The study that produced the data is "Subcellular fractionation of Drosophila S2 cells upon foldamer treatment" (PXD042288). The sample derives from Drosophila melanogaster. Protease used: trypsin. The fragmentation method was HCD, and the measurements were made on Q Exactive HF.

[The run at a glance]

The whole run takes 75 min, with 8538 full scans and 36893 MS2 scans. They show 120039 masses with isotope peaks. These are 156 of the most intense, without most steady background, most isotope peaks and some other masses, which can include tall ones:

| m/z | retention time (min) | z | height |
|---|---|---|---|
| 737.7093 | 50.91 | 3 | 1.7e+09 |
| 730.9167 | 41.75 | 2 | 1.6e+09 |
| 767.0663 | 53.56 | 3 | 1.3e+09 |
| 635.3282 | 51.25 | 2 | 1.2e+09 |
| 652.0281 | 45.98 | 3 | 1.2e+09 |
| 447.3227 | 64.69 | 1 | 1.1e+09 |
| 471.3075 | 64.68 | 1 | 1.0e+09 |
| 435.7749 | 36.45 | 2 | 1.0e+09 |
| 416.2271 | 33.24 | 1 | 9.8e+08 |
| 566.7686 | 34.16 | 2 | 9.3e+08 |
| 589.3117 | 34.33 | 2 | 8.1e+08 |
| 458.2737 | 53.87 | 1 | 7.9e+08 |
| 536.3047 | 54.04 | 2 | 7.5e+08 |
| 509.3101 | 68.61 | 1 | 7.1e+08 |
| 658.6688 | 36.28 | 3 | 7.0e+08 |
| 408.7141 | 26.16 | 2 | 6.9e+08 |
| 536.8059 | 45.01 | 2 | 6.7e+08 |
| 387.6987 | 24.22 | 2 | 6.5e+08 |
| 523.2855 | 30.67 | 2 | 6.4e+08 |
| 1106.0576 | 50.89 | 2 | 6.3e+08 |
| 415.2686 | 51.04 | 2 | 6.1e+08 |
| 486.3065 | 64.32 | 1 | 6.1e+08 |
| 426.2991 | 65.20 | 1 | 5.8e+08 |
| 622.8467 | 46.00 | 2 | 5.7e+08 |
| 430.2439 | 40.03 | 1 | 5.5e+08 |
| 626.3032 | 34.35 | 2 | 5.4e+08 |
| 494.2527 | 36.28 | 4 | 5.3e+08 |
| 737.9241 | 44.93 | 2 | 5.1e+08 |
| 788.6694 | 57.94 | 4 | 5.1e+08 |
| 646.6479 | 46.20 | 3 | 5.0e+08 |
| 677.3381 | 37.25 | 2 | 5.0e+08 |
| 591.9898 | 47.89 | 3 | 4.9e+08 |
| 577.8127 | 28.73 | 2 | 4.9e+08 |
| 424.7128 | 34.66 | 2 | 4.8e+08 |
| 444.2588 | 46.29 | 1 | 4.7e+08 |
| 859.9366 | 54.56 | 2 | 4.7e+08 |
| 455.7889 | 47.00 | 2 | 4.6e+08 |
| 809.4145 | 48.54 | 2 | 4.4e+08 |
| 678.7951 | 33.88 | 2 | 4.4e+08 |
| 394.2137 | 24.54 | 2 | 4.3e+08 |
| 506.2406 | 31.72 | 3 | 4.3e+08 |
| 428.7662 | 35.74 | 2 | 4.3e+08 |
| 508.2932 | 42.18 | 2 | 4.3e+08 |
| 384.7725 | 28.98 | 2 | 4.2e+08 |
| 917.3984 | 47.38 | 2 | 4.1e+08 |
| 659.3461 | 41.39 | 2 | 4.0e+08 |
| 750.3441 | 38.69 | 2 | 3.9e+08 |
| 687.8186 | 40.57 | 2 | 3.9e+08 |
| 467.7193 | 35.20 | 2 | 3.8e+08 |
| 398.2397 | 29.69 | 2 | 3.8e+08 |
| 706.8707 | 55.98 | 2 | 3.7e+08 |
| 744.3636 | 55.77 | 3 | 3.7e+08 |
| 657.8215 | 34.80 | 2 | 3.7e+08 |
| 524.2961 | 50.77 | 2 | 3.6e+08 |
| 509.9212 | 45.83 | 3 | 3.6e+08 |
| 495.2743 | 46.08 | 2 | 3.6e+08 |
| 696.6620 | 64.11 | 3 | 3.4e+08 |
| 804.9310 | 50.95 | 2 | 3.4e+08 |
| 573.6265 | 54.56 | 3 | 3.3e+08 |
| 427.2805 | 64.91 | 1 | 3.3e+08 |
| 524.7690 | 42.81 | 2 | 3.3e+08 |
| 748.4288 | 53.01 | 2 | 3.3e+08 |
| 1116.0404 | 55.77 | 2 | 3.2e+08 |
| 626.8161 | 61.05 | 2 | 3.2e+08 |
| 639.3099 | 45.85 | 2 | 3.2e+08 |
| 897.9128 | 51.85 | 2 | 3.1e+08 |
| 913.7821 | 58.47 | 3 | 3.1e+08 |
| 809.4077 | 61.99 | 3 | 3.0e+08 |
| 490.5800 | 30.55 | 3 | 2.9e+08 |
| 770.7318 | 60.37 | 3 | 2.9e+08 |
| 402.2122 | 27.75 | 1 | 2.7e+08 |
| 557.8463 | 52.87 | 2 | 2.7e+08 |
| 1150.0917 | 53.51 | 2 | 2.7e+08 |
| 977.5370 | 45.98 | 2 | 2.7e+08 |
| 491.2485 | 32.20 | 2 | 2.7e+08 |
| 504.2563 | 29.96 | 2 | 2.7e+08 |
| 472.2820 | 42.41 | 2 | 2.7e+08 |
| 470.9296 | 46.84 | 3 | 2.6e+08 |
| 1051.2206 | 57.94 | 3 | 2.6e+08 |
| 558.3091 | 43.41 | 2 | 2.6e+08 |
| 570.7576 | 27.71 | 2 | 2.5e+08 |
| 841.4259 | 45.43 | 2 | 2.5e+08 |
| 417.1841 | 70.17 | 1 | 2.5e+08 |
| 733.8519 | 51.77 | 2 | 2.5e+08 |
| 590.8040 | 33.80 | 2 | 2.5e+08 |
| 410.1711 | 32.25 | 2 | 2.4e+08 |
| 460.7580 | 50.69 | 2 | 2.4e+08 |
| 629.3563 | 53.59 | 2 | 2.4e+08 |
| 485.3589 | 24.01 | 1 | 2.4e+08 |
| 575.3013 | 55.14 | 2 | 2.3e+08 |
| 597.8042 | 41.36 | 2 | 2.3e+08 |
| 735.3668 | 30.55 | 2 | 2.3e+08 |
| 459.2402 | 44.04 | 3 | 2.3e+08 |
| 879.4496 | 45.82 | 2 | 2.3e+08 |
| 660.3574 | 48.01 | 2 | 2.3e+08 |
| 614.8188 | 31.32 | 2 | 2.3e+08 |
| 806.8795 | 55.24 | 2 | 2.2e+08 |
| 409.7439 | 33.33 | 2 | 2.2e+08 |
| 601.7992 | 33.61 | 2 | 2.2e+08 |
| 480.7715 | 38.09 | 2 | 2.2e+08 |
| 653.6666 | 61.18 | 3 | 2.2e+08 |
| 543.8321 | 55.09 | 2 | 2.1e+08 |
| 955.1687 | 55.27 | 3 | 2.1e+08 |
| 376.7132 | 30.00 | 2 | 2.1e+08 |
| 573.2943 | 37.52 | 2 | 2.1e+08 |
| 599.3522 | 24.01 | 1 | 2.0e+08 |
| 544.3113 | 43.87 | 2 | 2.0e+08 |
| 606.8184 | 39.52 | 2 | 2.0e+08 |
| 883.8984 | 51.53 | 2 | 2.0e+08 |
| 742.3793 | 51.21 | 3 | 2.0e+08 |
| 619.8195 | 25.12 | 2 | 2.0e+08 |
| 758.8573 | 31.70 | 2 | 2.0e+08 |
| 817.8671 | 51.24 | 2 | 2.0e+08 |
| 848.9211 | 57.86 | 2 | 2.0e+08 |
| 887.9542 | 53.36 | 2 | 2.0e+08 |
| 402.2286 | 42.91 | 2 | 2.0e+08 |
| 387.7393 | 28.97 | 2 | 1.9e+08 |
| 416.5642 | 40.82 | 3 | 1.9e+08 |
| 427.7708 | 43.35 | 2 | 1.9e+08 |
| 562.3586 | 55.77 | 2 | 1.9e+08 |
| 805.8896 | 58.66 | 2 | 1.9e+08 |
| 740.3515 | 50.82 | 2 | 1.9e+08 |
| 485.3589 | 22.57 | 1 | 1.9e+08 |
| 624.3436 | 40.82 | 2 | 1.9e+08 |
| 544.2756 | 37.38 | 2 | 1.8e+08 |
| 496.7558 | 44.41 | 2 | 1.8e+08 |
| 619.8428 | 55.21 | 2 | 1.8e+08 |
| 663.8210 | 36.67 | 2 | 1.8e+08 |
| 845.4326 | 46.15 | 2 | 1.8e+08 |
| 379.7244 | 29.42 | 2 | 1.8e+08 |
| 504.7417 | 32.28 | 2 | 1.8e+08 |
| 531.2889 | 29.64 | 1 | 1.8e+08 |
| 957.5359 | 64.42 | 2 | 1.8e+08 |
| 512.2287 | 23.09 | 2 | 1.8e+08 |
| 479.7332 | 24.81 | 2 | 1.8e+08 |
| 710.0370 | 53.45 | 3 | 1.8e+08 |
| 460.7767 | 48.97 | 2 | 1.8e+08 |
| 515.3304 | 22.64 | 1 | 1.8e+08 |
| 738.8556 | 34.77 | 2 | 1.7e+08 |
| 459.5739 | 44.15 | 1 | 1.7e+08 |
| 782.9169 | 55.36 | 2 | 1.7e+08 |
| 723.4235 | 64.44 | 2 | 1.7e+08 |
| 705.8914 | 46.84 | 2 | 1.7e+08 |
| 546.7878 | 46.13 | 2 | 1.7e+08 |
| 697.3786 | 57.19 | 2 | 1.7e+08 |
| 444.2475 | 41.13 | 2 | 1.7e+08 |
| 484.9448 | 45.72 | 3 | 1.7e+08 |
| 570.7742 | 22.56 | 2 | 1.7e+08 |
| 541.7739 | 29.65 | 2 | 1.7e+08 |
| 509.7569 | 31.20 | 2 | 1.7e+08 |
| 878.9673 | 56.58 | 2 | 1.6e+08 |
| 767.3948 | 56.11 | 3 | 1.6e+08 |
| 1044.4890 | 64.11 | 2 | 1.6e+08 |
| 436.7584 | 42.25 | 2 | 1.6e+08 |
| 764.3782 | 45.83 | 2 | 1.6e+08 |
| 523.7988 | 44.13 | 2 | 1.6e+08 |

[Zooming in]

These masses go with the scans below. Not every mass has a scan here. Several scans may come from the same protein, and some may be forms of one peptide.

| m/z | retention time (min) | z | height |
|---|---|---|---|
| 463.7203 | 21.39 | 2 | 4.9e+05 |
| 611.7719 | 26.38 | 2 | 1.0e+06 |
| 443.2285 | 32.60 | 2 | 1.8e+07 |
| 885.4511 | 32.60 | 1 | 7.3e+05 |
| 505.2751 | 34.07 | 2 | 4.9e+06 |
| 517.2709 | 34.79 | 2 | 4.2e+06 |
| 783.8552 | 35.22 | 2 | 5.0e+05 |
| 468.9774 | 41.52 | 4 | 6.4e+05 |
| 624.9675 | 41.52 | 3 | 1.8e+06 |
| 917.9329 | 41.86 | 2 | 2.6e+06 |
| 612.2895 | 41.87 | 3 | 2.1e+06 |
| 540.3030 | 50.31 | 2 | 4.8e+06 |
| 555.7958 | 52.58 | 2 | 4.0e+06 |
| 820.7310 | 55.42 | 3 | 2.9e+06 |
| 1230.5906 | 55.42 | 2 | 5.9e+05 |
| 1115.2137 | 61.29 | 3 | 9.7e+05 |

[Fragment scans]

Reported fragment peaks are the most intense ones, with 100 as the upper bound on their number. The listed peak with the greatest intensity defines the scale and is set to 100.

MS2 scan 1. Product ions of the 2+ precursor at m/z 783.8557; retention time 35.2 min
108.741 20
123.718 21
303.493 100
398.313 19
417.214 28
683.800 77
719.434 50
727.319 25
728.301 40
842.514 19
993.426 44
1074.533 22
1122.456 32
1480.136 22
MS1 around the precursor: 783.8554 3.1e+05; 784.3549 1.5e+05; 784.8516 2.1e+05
Sequence: ISPFEHQTYC[+58.0055]QR
Probability: 0.90
Peaks accounted for: y10²⁺ (683.80), y11²⁺ (727.32), y5 (728.30), y7 (993.43), y8 (1122.46)

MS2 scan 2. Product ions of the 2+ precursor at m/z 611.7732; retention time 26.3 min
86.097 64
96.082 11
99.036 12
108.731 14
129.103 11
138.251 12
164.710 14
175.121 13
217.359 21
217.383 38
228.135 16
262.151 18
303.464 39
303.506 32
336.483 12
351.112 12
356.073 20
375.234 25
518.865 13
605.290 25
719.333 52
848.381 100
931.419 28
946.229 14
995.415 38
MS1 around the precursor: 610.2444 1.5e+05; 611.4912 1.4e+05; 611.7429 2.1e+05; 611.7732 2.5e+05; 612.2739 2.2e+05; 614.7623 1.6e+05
Sequence: INM[Oxidation]ENDDISR
Probability: 0.99
Peaks accounted for: imm. L/I (86.10), y1 (175.12), b2 (228.14), y2 (262.15), y3 (375.23), y5 (605.29), y6 (719.33), y7 (848.38), y8-CH4SO (931.42), y8 (995.42)

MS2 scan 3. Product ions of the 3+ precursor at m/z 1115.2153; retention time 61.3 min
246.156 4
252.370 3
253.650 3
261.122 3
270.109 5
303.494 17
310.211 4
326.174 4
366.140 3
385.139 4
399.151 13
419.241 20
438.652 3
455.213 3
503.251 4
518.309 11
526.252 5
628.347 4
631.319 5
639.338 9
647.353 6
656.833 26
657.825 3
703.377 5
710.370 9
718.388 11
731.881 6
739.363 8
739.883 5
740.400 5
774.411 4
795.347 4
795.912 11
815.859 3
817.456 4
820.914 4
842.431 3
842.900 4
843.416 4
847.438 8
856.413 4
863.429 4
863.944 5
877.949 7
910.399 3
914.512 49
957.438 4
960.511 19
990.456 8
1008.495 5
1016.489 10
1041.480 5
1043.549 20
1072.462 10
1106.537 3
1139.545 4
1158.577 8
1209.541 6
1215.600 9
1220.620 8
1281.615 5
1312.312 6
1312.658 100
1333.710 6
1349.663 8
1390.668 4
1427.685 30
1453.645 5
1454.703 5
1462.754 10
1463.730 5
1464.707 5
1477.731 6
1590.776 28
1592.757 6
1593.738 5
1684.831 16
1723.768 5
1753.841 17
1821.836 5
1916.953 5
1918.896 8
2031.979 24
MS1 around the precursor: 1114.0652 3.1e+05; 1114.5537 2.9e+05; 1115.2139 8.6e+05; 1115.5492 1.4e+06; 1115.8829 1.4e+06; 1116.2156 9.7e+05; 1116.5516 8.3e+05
Sequence: IPVEEALAHPYLEQYYDPGDEPVAEVPFR
Probability: 0.99
Peaks accounted for: PY internal (261.12), DPG internal (270.11), b3 (310.21), PVE internal (326.17), PGDE internal (399.15), y3 (419.24), PVEE internal (455.21), PYLE internal (503.25), y4 (518.31), PVEEA internal (526.25), b6 (639.34), y5 (647.35), y12²⁺ (656.83), y6 (718.39), b13²⁺ (731.88), b14²⁺ (795.91), y7 (817.46), y8 (914.51), b9 (960.51), b17²⁺ (1016.49), y9 (1043.55), y10 (1158.58), y11 (1215.60), b11 (1220.62), y12 (1312.66), b12 (1333.71), y13 (1427.69), b26-NH3²⁺ (1454.70), b13 (1462.75), b16 (1916.95), b17 (2031.98)

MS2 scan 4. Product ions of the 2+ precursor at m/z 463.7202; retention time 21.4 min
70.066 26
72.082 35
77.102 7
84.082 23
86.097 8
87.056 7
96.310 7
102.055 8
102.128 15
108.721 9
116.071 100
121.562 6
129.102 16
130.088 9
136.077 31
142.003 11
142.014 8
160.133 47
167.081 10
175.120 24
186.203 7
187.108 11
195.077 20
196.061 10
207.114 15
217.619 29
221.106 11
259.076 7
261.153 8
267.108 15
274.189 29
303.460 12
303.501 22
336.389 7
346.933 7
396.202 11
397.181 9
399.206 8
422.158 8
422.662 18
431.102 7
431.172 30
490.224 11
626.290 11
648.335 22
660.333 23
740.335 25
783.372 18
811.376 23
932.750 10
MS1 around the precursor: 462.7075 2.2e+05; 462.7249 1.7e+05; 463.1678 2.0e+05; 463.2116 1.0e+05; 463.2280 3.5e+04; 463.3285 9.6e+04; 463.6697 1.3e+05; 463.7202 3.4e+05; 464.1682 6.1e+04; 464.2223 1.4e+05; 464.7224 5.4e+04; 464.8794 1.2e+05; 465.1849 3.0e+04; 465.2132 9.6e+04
Sequence: ERQPDNAP
Probability: 0.55
Peaks accounted for: imm. P (70.07), imm. N (87.06), a1 (102.06), y1 (116.07), y2 (187.11), b3-H2O (396.20), b3-NH3 (397.18), y7²⁺ (399.21), b5 (626.29), b6 (740.34), b7 (811.38)

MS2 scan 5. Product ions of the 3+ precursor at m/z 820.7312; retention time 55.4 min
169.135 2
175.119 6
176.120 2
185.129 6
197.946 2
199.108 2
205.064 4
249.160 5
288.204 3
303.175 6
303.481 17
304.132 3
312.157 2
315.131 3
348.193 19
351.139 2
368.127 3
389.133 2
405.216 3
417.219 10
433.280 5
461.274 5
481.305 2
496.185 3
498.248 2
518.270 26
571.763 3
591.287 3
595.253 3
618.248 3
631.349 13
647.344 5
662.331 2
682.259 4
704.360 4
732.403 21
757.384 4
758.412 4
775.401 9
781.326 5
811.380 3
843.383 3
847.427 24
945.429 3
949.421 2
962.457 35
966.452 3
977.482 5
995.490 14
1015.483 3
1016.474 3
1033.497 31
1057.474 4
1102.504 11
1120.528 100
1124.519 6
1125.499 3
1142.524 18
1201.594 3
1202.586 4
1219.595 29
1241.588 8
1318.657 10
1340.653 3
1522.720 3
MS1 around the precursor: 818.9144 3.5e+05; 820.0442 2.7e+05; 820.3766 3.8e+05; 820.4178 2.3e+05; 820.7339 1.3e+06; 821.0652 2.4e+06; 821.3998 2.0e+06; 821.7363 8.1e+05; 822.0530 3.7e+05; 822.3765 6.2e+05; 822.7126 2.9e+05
Sequence: LAYIGEGAYGM[Oxidation]VVSADDTLTNQR
Probability: 0.99
Peaks accounted for: y1 (175.12), b2 (185.13), GM[Oxidation] internal (205.06), y2 (303.18), GM[Oxidation]V internal (304.13), GEGA internal (315.13), b3 (348.19), YGM[Oxidation] internal (368.13), SADD internal (389.13), AYIG internal (405.22), y3 (417.22), a4 (433.28), b4 (461.27), y4 (518.27), y5 (631.35), b6 (647.34), b7 (704.36), y6 (732.40), b8-H2O (757.38), b8 (775.40), y7 (847.43), y8-NH3 (945.43), y8 (962.46), b10-H2O (977.48), b10 (995.49), y9-H2O (1015.48), y9-NH3 (1016.47), y9 (1033.50), y10-H2O (1102.50), y10 (1120.53), b11-H2O (1124.52), b11 (1142.52), y11-H2O (1201.59), y11 (1219.60), b12 (1241.59), y12 (1318.66), b13 (1340.65), y14 (1522.72)

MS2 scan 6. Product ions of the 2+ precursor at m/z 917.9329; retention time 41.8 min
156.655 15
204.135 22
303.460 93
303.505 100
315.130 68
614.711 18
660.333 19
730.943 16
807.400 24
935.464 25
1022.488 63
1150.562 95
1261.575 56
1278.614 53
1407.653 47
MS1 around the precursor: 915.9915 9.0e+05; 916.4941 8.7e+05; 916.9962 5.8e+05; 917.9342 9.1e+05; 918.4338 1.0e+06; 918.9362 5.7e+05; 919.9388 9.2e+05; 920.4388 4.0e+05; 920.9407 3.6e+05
Sequence: ADQLEQGASQFEQQAGK
Probability: 0.99
Peaks accounted for: y2 (204.14), b3 (315.13), y6 (660.33), y7 (807.40), y8 (935.46), y9 (1022.49), y11 (1150.56), y12-NH3 (1261.58), y12 (1278.61), y13 (1407.65)

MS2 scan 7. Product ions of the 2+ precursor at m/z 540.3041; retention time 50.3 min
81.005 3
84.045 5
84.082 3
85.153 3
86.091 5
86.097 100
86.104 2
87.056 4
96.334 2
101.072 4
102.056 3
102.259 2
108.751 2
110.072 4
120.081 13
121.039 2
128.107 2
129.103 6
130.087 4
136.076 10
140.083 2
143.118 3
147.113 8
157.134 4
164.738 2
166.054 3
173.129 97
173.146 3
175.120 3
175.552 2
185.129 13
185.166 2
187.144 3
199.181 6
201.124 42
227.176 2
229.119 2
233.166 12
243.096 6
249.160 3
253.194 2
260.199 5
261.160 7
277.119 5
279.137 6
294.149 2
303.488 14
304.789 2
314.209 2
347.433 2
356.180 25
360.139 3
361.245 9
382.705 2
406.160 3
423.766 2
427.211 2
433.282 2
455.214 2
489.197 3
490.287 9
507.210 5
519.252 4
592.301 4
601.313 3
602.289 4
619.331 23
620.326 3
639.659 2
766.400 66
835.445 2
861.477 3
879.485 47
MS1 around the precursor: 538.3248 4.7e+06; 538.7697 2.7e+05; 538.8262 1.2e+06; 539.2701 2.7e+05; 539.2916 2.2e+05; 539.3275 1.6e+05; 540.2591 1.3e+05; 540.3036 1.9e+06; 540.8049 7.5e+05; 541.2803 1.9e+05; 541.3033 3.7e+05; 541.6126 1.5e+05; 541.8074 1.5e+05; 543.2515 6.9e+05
Sequence: SLIFEETLK
Probability: 0.99
Peaks accounted for: imm. E-H2O (84.05), imm. K-NH3 (84.08), imm. L/I (86.10), imm. E (102.06), imm. F (120.08), y1-H2O (129.10), y1-NH3 (130.09), y1 (147.11), a2 (173.13), LI-CO internal (199.18), b2 (201.12), LI internal (227.18), IF-CO internal (233.17), y2 (260.20), IF internal (261.16), FE internal (277.12), b3 (314.21), EET internal (360.14), y3 (361.25), FEE internal (406.16), y4 (490.29), FEET internal (507.21), y5 (619.33), y6 (766.40), y7-H2O (861.48), y7 (879.49)

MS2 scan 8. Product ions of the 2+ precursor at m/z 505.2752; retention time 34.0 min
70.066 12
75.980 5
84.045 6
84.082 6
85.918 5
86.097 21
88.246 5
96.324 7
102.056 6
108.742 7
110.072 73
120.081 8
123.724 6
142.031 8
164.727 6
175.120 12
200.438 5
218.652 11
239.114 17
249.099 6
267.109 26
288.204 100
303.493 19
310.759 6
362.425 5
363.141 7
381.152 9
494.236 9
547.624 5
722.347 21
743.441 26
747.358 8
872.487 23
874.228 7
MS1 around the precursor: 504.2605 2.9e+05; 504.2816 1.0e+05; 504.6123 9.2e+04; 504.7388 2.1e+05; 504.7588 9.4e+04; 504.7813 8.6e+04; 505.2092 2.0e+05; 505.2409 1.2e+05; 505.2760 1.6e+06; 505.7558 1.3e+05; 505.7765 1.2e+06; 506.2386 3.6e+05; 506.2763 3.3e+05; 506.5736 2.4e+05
Sequence: HENIIDIR
Probability: 0.99
Peaks accounted for: imm. E-H2O (84.05), imm. L/I (86.10), imm. E (102.06), imm. H (110.07), y1 (175.12), a2 (239.11), b2-H2O (249.10), b2 (267.11), y2 (288.20), b3-H2O (363.14), b3 (381.15), b4 (494.24), b6 (722.35), y6 (743.44), y7 (872.49)

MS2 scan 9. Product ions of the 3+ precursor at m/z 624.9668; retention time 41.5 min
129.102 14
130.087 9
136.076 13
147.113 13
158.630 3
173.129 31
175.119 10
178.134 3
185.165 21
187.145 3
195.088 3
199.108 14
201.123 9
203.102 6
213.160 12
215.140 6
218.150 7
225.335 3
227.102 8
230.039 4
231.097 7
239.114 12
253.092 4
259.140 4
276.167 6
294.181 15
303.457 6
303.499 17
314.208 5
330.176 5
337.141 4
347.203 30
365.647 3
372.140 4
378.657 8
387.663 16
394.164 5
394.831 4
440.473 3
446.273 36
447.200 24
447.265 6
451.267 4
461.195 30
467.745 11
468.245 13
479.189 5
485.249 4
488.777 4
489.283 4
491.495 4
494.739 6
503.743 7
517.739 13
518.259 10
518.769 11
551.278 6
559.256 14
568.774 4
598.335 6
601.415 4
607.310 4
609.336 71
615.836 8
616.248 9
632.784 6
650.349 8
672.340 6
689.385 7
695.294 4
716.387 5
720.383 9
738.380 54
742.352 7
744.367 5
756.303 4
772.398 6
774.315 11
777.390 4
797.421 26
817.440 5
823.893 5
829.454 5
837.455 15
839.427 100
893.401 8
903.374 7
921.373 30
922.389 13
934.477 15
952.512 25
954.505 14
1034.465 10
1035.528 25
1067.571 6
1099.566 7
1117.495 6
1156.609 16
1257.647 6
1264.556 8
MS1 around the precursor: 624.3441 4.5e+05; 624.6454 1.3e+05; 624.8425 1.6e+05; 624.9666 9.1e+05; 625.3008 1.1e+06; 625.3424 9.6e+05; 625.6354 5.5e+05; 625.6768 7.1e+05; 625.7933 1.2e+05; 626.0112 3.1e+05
Sequence: PEHDHTGFLTEYVATR
Probability: 0.99
Peaks accounted for: imm. Y (136.08), y1 (175.12), LT-CO internal (187.15), a2 (199.11), TE-CO internal (203.10), LT internal (215.14), b2 (227.10), TE internal (231.10), HT internal (239.11), HD internal (253.09), y2-NH3 (259.14), y2 (276.17), y3-NH3 (330.18), y3 (347.20), b7-H2O²⁺ (378.66), b7²⁺ (387.66), TEY internal (394.16), y4 (446.27), b8²⁺ (461.20), y8-NH3²⁺ (468.25), b4 (479.19), b9²⁺ (517.74), b10-H2O²⁺ (559.26), y5 (609.34), b5 (616.25), b11²⁺ (632.78), y6 (738.38), b7-H2O (756.30), b7 (774.32), y14²⁺ (823.89), y7 (839.43), b8-H2O (903.37), y8 (952.51), b9 (1034.47), b10-H2O (1117.50), y10 (1156.61), y11 (1257.65), b11 (1264.56)

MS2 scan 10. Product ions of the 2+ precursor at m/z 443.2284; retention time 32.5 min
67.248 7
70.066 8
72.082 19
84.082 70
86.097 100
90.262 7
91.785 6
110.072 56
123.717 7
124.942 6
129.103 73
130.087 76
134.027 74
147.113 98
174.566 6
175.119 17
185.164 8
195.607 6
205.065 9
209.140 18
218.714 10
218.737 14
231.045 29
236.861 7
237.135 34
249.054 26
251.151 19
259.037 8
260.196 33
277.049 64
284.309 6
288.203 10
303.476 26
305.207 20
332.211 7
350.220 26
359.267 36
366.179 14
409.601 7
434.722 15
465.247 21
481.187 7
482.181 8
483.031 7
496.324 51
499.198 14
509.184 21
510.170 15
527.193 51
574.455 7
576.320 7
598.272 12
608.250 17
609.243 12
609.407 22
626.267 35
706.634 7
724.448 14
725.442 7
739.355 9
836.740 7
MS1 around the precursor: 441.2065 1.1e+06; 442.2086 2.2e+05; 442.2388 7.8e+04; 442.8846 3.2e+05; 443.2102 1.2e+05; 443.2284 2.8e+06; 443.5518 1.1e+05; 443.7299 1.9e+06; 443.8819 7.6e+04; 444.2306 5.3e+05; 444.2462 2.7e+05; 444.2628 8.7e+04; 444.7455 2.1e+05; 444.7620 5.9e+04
Sequence: EEMHVLK
Probability: 0.95
Peaks accounted for: imm. V (72.08), imm. K-NH3 (84.08), imm. L/I (86.10), imm. H (110.07), y1-H2O (129.10), y1-NH3 (130.09), y1 (147.11), HV-CO internal (209.14), HV internal (237.14), y2 (260.20), HVL internal (350.22), y3 (359.27), p-NH3²⁺ (434.72), y4 (496.32), a4 (499.20), b4-H2O (509.18), b4 (527.19), a5 (598.27), b5-H2O (608.25), b5 (626.27), b6 (739.36)

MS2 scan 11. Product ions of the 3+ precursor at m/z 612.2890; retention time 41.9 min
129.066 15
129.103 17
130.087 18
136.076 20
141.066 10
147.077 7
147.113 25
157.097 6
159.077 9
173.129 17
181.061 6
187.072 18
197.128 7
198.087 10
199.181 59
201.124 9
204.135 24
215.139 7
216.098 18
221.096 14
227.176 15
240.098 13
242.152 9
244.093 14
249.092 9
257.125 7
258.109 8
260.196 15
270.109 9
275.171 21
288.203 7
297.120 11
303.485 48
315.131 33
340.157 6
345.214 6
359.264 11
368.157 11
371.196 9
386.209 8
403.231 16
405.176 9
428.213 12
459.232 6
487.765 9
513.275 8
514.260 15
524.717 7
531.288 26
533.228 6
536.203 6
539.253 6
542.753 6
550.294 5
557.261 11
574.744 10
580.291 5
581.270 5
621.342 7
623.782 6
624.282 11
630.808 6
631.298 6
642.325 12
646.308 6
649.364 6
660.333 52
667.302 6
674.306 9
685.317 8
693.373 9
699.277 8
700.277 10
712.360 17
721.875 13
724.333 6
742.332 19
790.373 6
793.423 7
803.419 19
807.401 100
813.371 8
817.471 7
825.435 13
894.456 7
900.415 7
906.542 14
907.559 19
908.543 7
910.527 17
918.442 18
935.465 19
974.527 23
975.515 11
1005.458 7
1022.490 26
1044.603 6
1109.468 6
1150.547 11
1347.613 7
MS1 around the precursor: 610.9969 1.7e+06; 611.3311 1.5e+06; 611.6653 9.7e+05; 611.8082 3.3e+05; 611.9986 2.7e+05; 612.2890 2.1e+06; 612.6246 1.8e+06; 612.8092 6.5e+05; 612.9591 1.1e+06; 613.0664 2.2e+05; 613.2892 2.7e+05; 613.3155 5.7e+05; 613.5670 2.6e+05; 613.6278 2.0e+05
The same neutral mass as scan 6, in a different charge state and at about the same time. The peaks in common include scan 6's b3, y2, y6, y7, y8, y9 and y11.
Sequence: ADQLEQGASQFEQQAGK
Probability: 0.99
Peaks accounted for: GA internal (129.07), y1-H2O (129.10), y1-NH3 (130.09), y1 (147.11), a2 (159.08), b2 (187.07), SQ-H2O internal (198.09), y2 (204.14), SQ internal (216.10), EQ-H2O internal (240.10), QL internal (242.15), DQ internal (244.09), QQ internal (257.13), EQ internal (258.11), y3 (275.17), b3-H2O (297.12), b3 (315.13), QLE internal (371.20), y4-NH3 (386.21), y4 (403.23), QFE internal (405.18), b4 (428.21), y8-H2O²⁺ (459.23), y5-NH3 (514.26), y5 (531.29), b5-H2O (539.25), b5 (557.26), y12-H2O²⁺ (630.81), y12-NH3²⁺ (631.30), y6-H2O (642.33), y6 (660.33), b6-H2O (667.30), b6 (685.32), b7-H2O (724.33), b7 (742.33), y7-NH3 (790.37), y7 (807.40), b8 (813.37), b9 (900.42), y8-NH3 (918.44), y8 (935.47), y9-NH3 (1005.46), y9 (1022.49), y11 (1150.55)

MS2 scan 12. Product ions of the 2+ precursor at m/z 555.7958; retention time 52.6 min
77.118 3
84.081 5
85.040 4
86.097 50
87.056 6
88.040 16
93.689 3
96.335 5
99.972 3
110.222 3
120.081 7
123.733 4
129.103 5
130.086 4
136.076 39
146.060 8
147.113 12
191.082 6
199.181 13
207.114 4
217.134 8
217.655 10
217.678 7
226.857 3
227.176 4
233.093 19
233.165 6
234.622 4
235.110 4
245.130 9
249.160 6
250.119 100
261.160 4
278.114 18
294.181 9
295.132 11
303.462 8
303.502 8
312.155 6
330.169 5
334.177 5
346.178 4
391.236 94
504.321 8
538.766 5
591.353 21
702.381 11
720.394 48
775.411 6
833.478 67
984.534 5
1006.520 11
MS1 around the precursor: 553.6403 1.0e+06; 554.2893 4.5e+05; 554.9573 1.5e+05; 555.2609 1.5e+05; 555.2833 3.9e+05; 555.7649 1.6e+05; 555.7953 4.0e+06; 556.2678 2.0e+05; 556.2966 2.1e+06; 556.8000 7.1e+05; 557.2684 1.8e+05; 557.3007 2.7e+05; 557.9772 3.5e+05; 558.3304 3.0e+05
Sequence: NYLESLPFK
Probability: 0.99
Peaks accounted for: imm. K-NH3 (84.08), imm. L/I (86.10), a1 (87.06), imm. F (120.08), y1-H2O (129.10), y1-NH3 (130.09), imm. Y (136.08), y1 (147.11), PF-CO internal (217.13), PF internal (245.13), a2 (250.12), b2 (278.11), y2 (294.18), LES-H2O internal (312.16), LES internal (330.17), y3 (391.24), y4 (504.32), y5 (591.35), y6-H2O (702.38), y6 (720.39), y7 (833.48)

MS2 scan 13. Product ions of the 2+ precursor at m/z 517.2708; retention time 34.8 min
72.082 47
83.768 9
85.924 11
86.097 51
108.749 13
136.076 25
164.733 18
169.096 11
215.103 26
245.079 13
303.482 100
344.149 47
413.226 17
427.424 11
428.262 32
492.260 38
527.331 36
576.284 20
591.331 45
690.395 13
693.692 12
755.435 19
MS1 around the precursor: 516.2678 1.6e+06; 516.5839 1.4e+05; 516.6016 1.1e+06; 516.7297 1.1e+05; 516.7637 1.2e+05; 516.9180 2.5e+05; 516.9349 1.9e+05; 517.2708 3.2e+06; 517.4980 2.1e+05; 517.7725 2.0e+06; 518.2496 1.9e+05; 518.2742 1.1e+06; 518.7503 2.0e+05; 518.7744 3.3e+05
Sequence: VDEVVGIM[Oxidation]R
Probability: 0.99
Peaks accounted for: imm. V (72.08), imm. L/I (86.10), b2 (215.10), DE internal (245.08), b3 (344.15), y4-CH4SO (428.26), y4 (492.26), y5-CH4SO (527.33), y5 (591.33), y6 (690.40)

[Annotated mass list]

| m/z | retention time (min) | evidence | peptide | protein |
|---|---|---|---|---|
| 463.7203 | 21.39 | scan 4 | ERQPDNAP (uncertain) | rl, if the peptide is right |
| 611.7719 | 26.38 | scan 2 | INM[Oxidation]ENDDISR | rl |
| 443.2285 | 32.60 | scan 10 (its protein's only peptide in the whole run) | EEMHVLK | yuri (rests on one peptide) |
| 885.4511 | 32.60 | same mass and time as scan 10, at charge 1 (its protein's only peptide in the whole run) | EEMHVLK | yuri (rests on one peptide) |
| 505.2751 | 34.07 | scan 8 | HENIIDIR | rl |
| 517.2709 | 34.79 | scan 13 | VDEVVGIM[Oxidation]R | Syb |
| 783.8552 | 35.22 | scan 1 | ISPFEHQTYC[+58.0055]QR | rl |
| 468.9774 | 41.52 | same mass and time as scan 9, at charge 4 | PEHDHTGFLTEYVATR | rl |
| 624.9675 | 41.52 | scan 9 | PEHDHTGFLTEYVATR | rl |
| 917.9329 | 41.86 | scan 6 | ADQLEQGASQFEQQAGK | Syb |
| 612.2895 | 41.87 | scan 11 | ADQLEQGASQFEQQAGK | Syb |
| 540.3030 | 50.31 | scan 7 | SLIFEETLK | rl |
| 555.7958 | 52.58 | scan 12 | NYLESLPFK | rl |
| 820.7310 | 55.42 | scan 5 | LAYIGEGAYGM[Oxidation]VVSADDTLTNQR | rl |
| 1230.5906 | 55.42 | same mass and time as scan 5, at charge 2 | LAYIGEGAYGM[Oxidation]VVSADDTLTNQR | rl |
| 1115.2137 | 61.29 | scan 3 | IPVEEALAHPYLEQYYDPGDEPVAEVPFR | rl |

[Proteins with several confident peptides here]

- Scans 1, 2, 3, 5, 7, 8, 9 and 12: 8 peptides of Mitogen-activated protein kinase ERK-A (rl, P40417). These scans cover residues 41-63, 69-80, 93-100, 189-204, 275-283, 315-353 and 358-366 of its 376 residues. Scan 4 may belong here too.
- Scans 6, 11 and 13: 2 peptides of Synaptobrevin (Syb, P18489). These scans cover residues 55-63 and 83-99 of its 152 residues.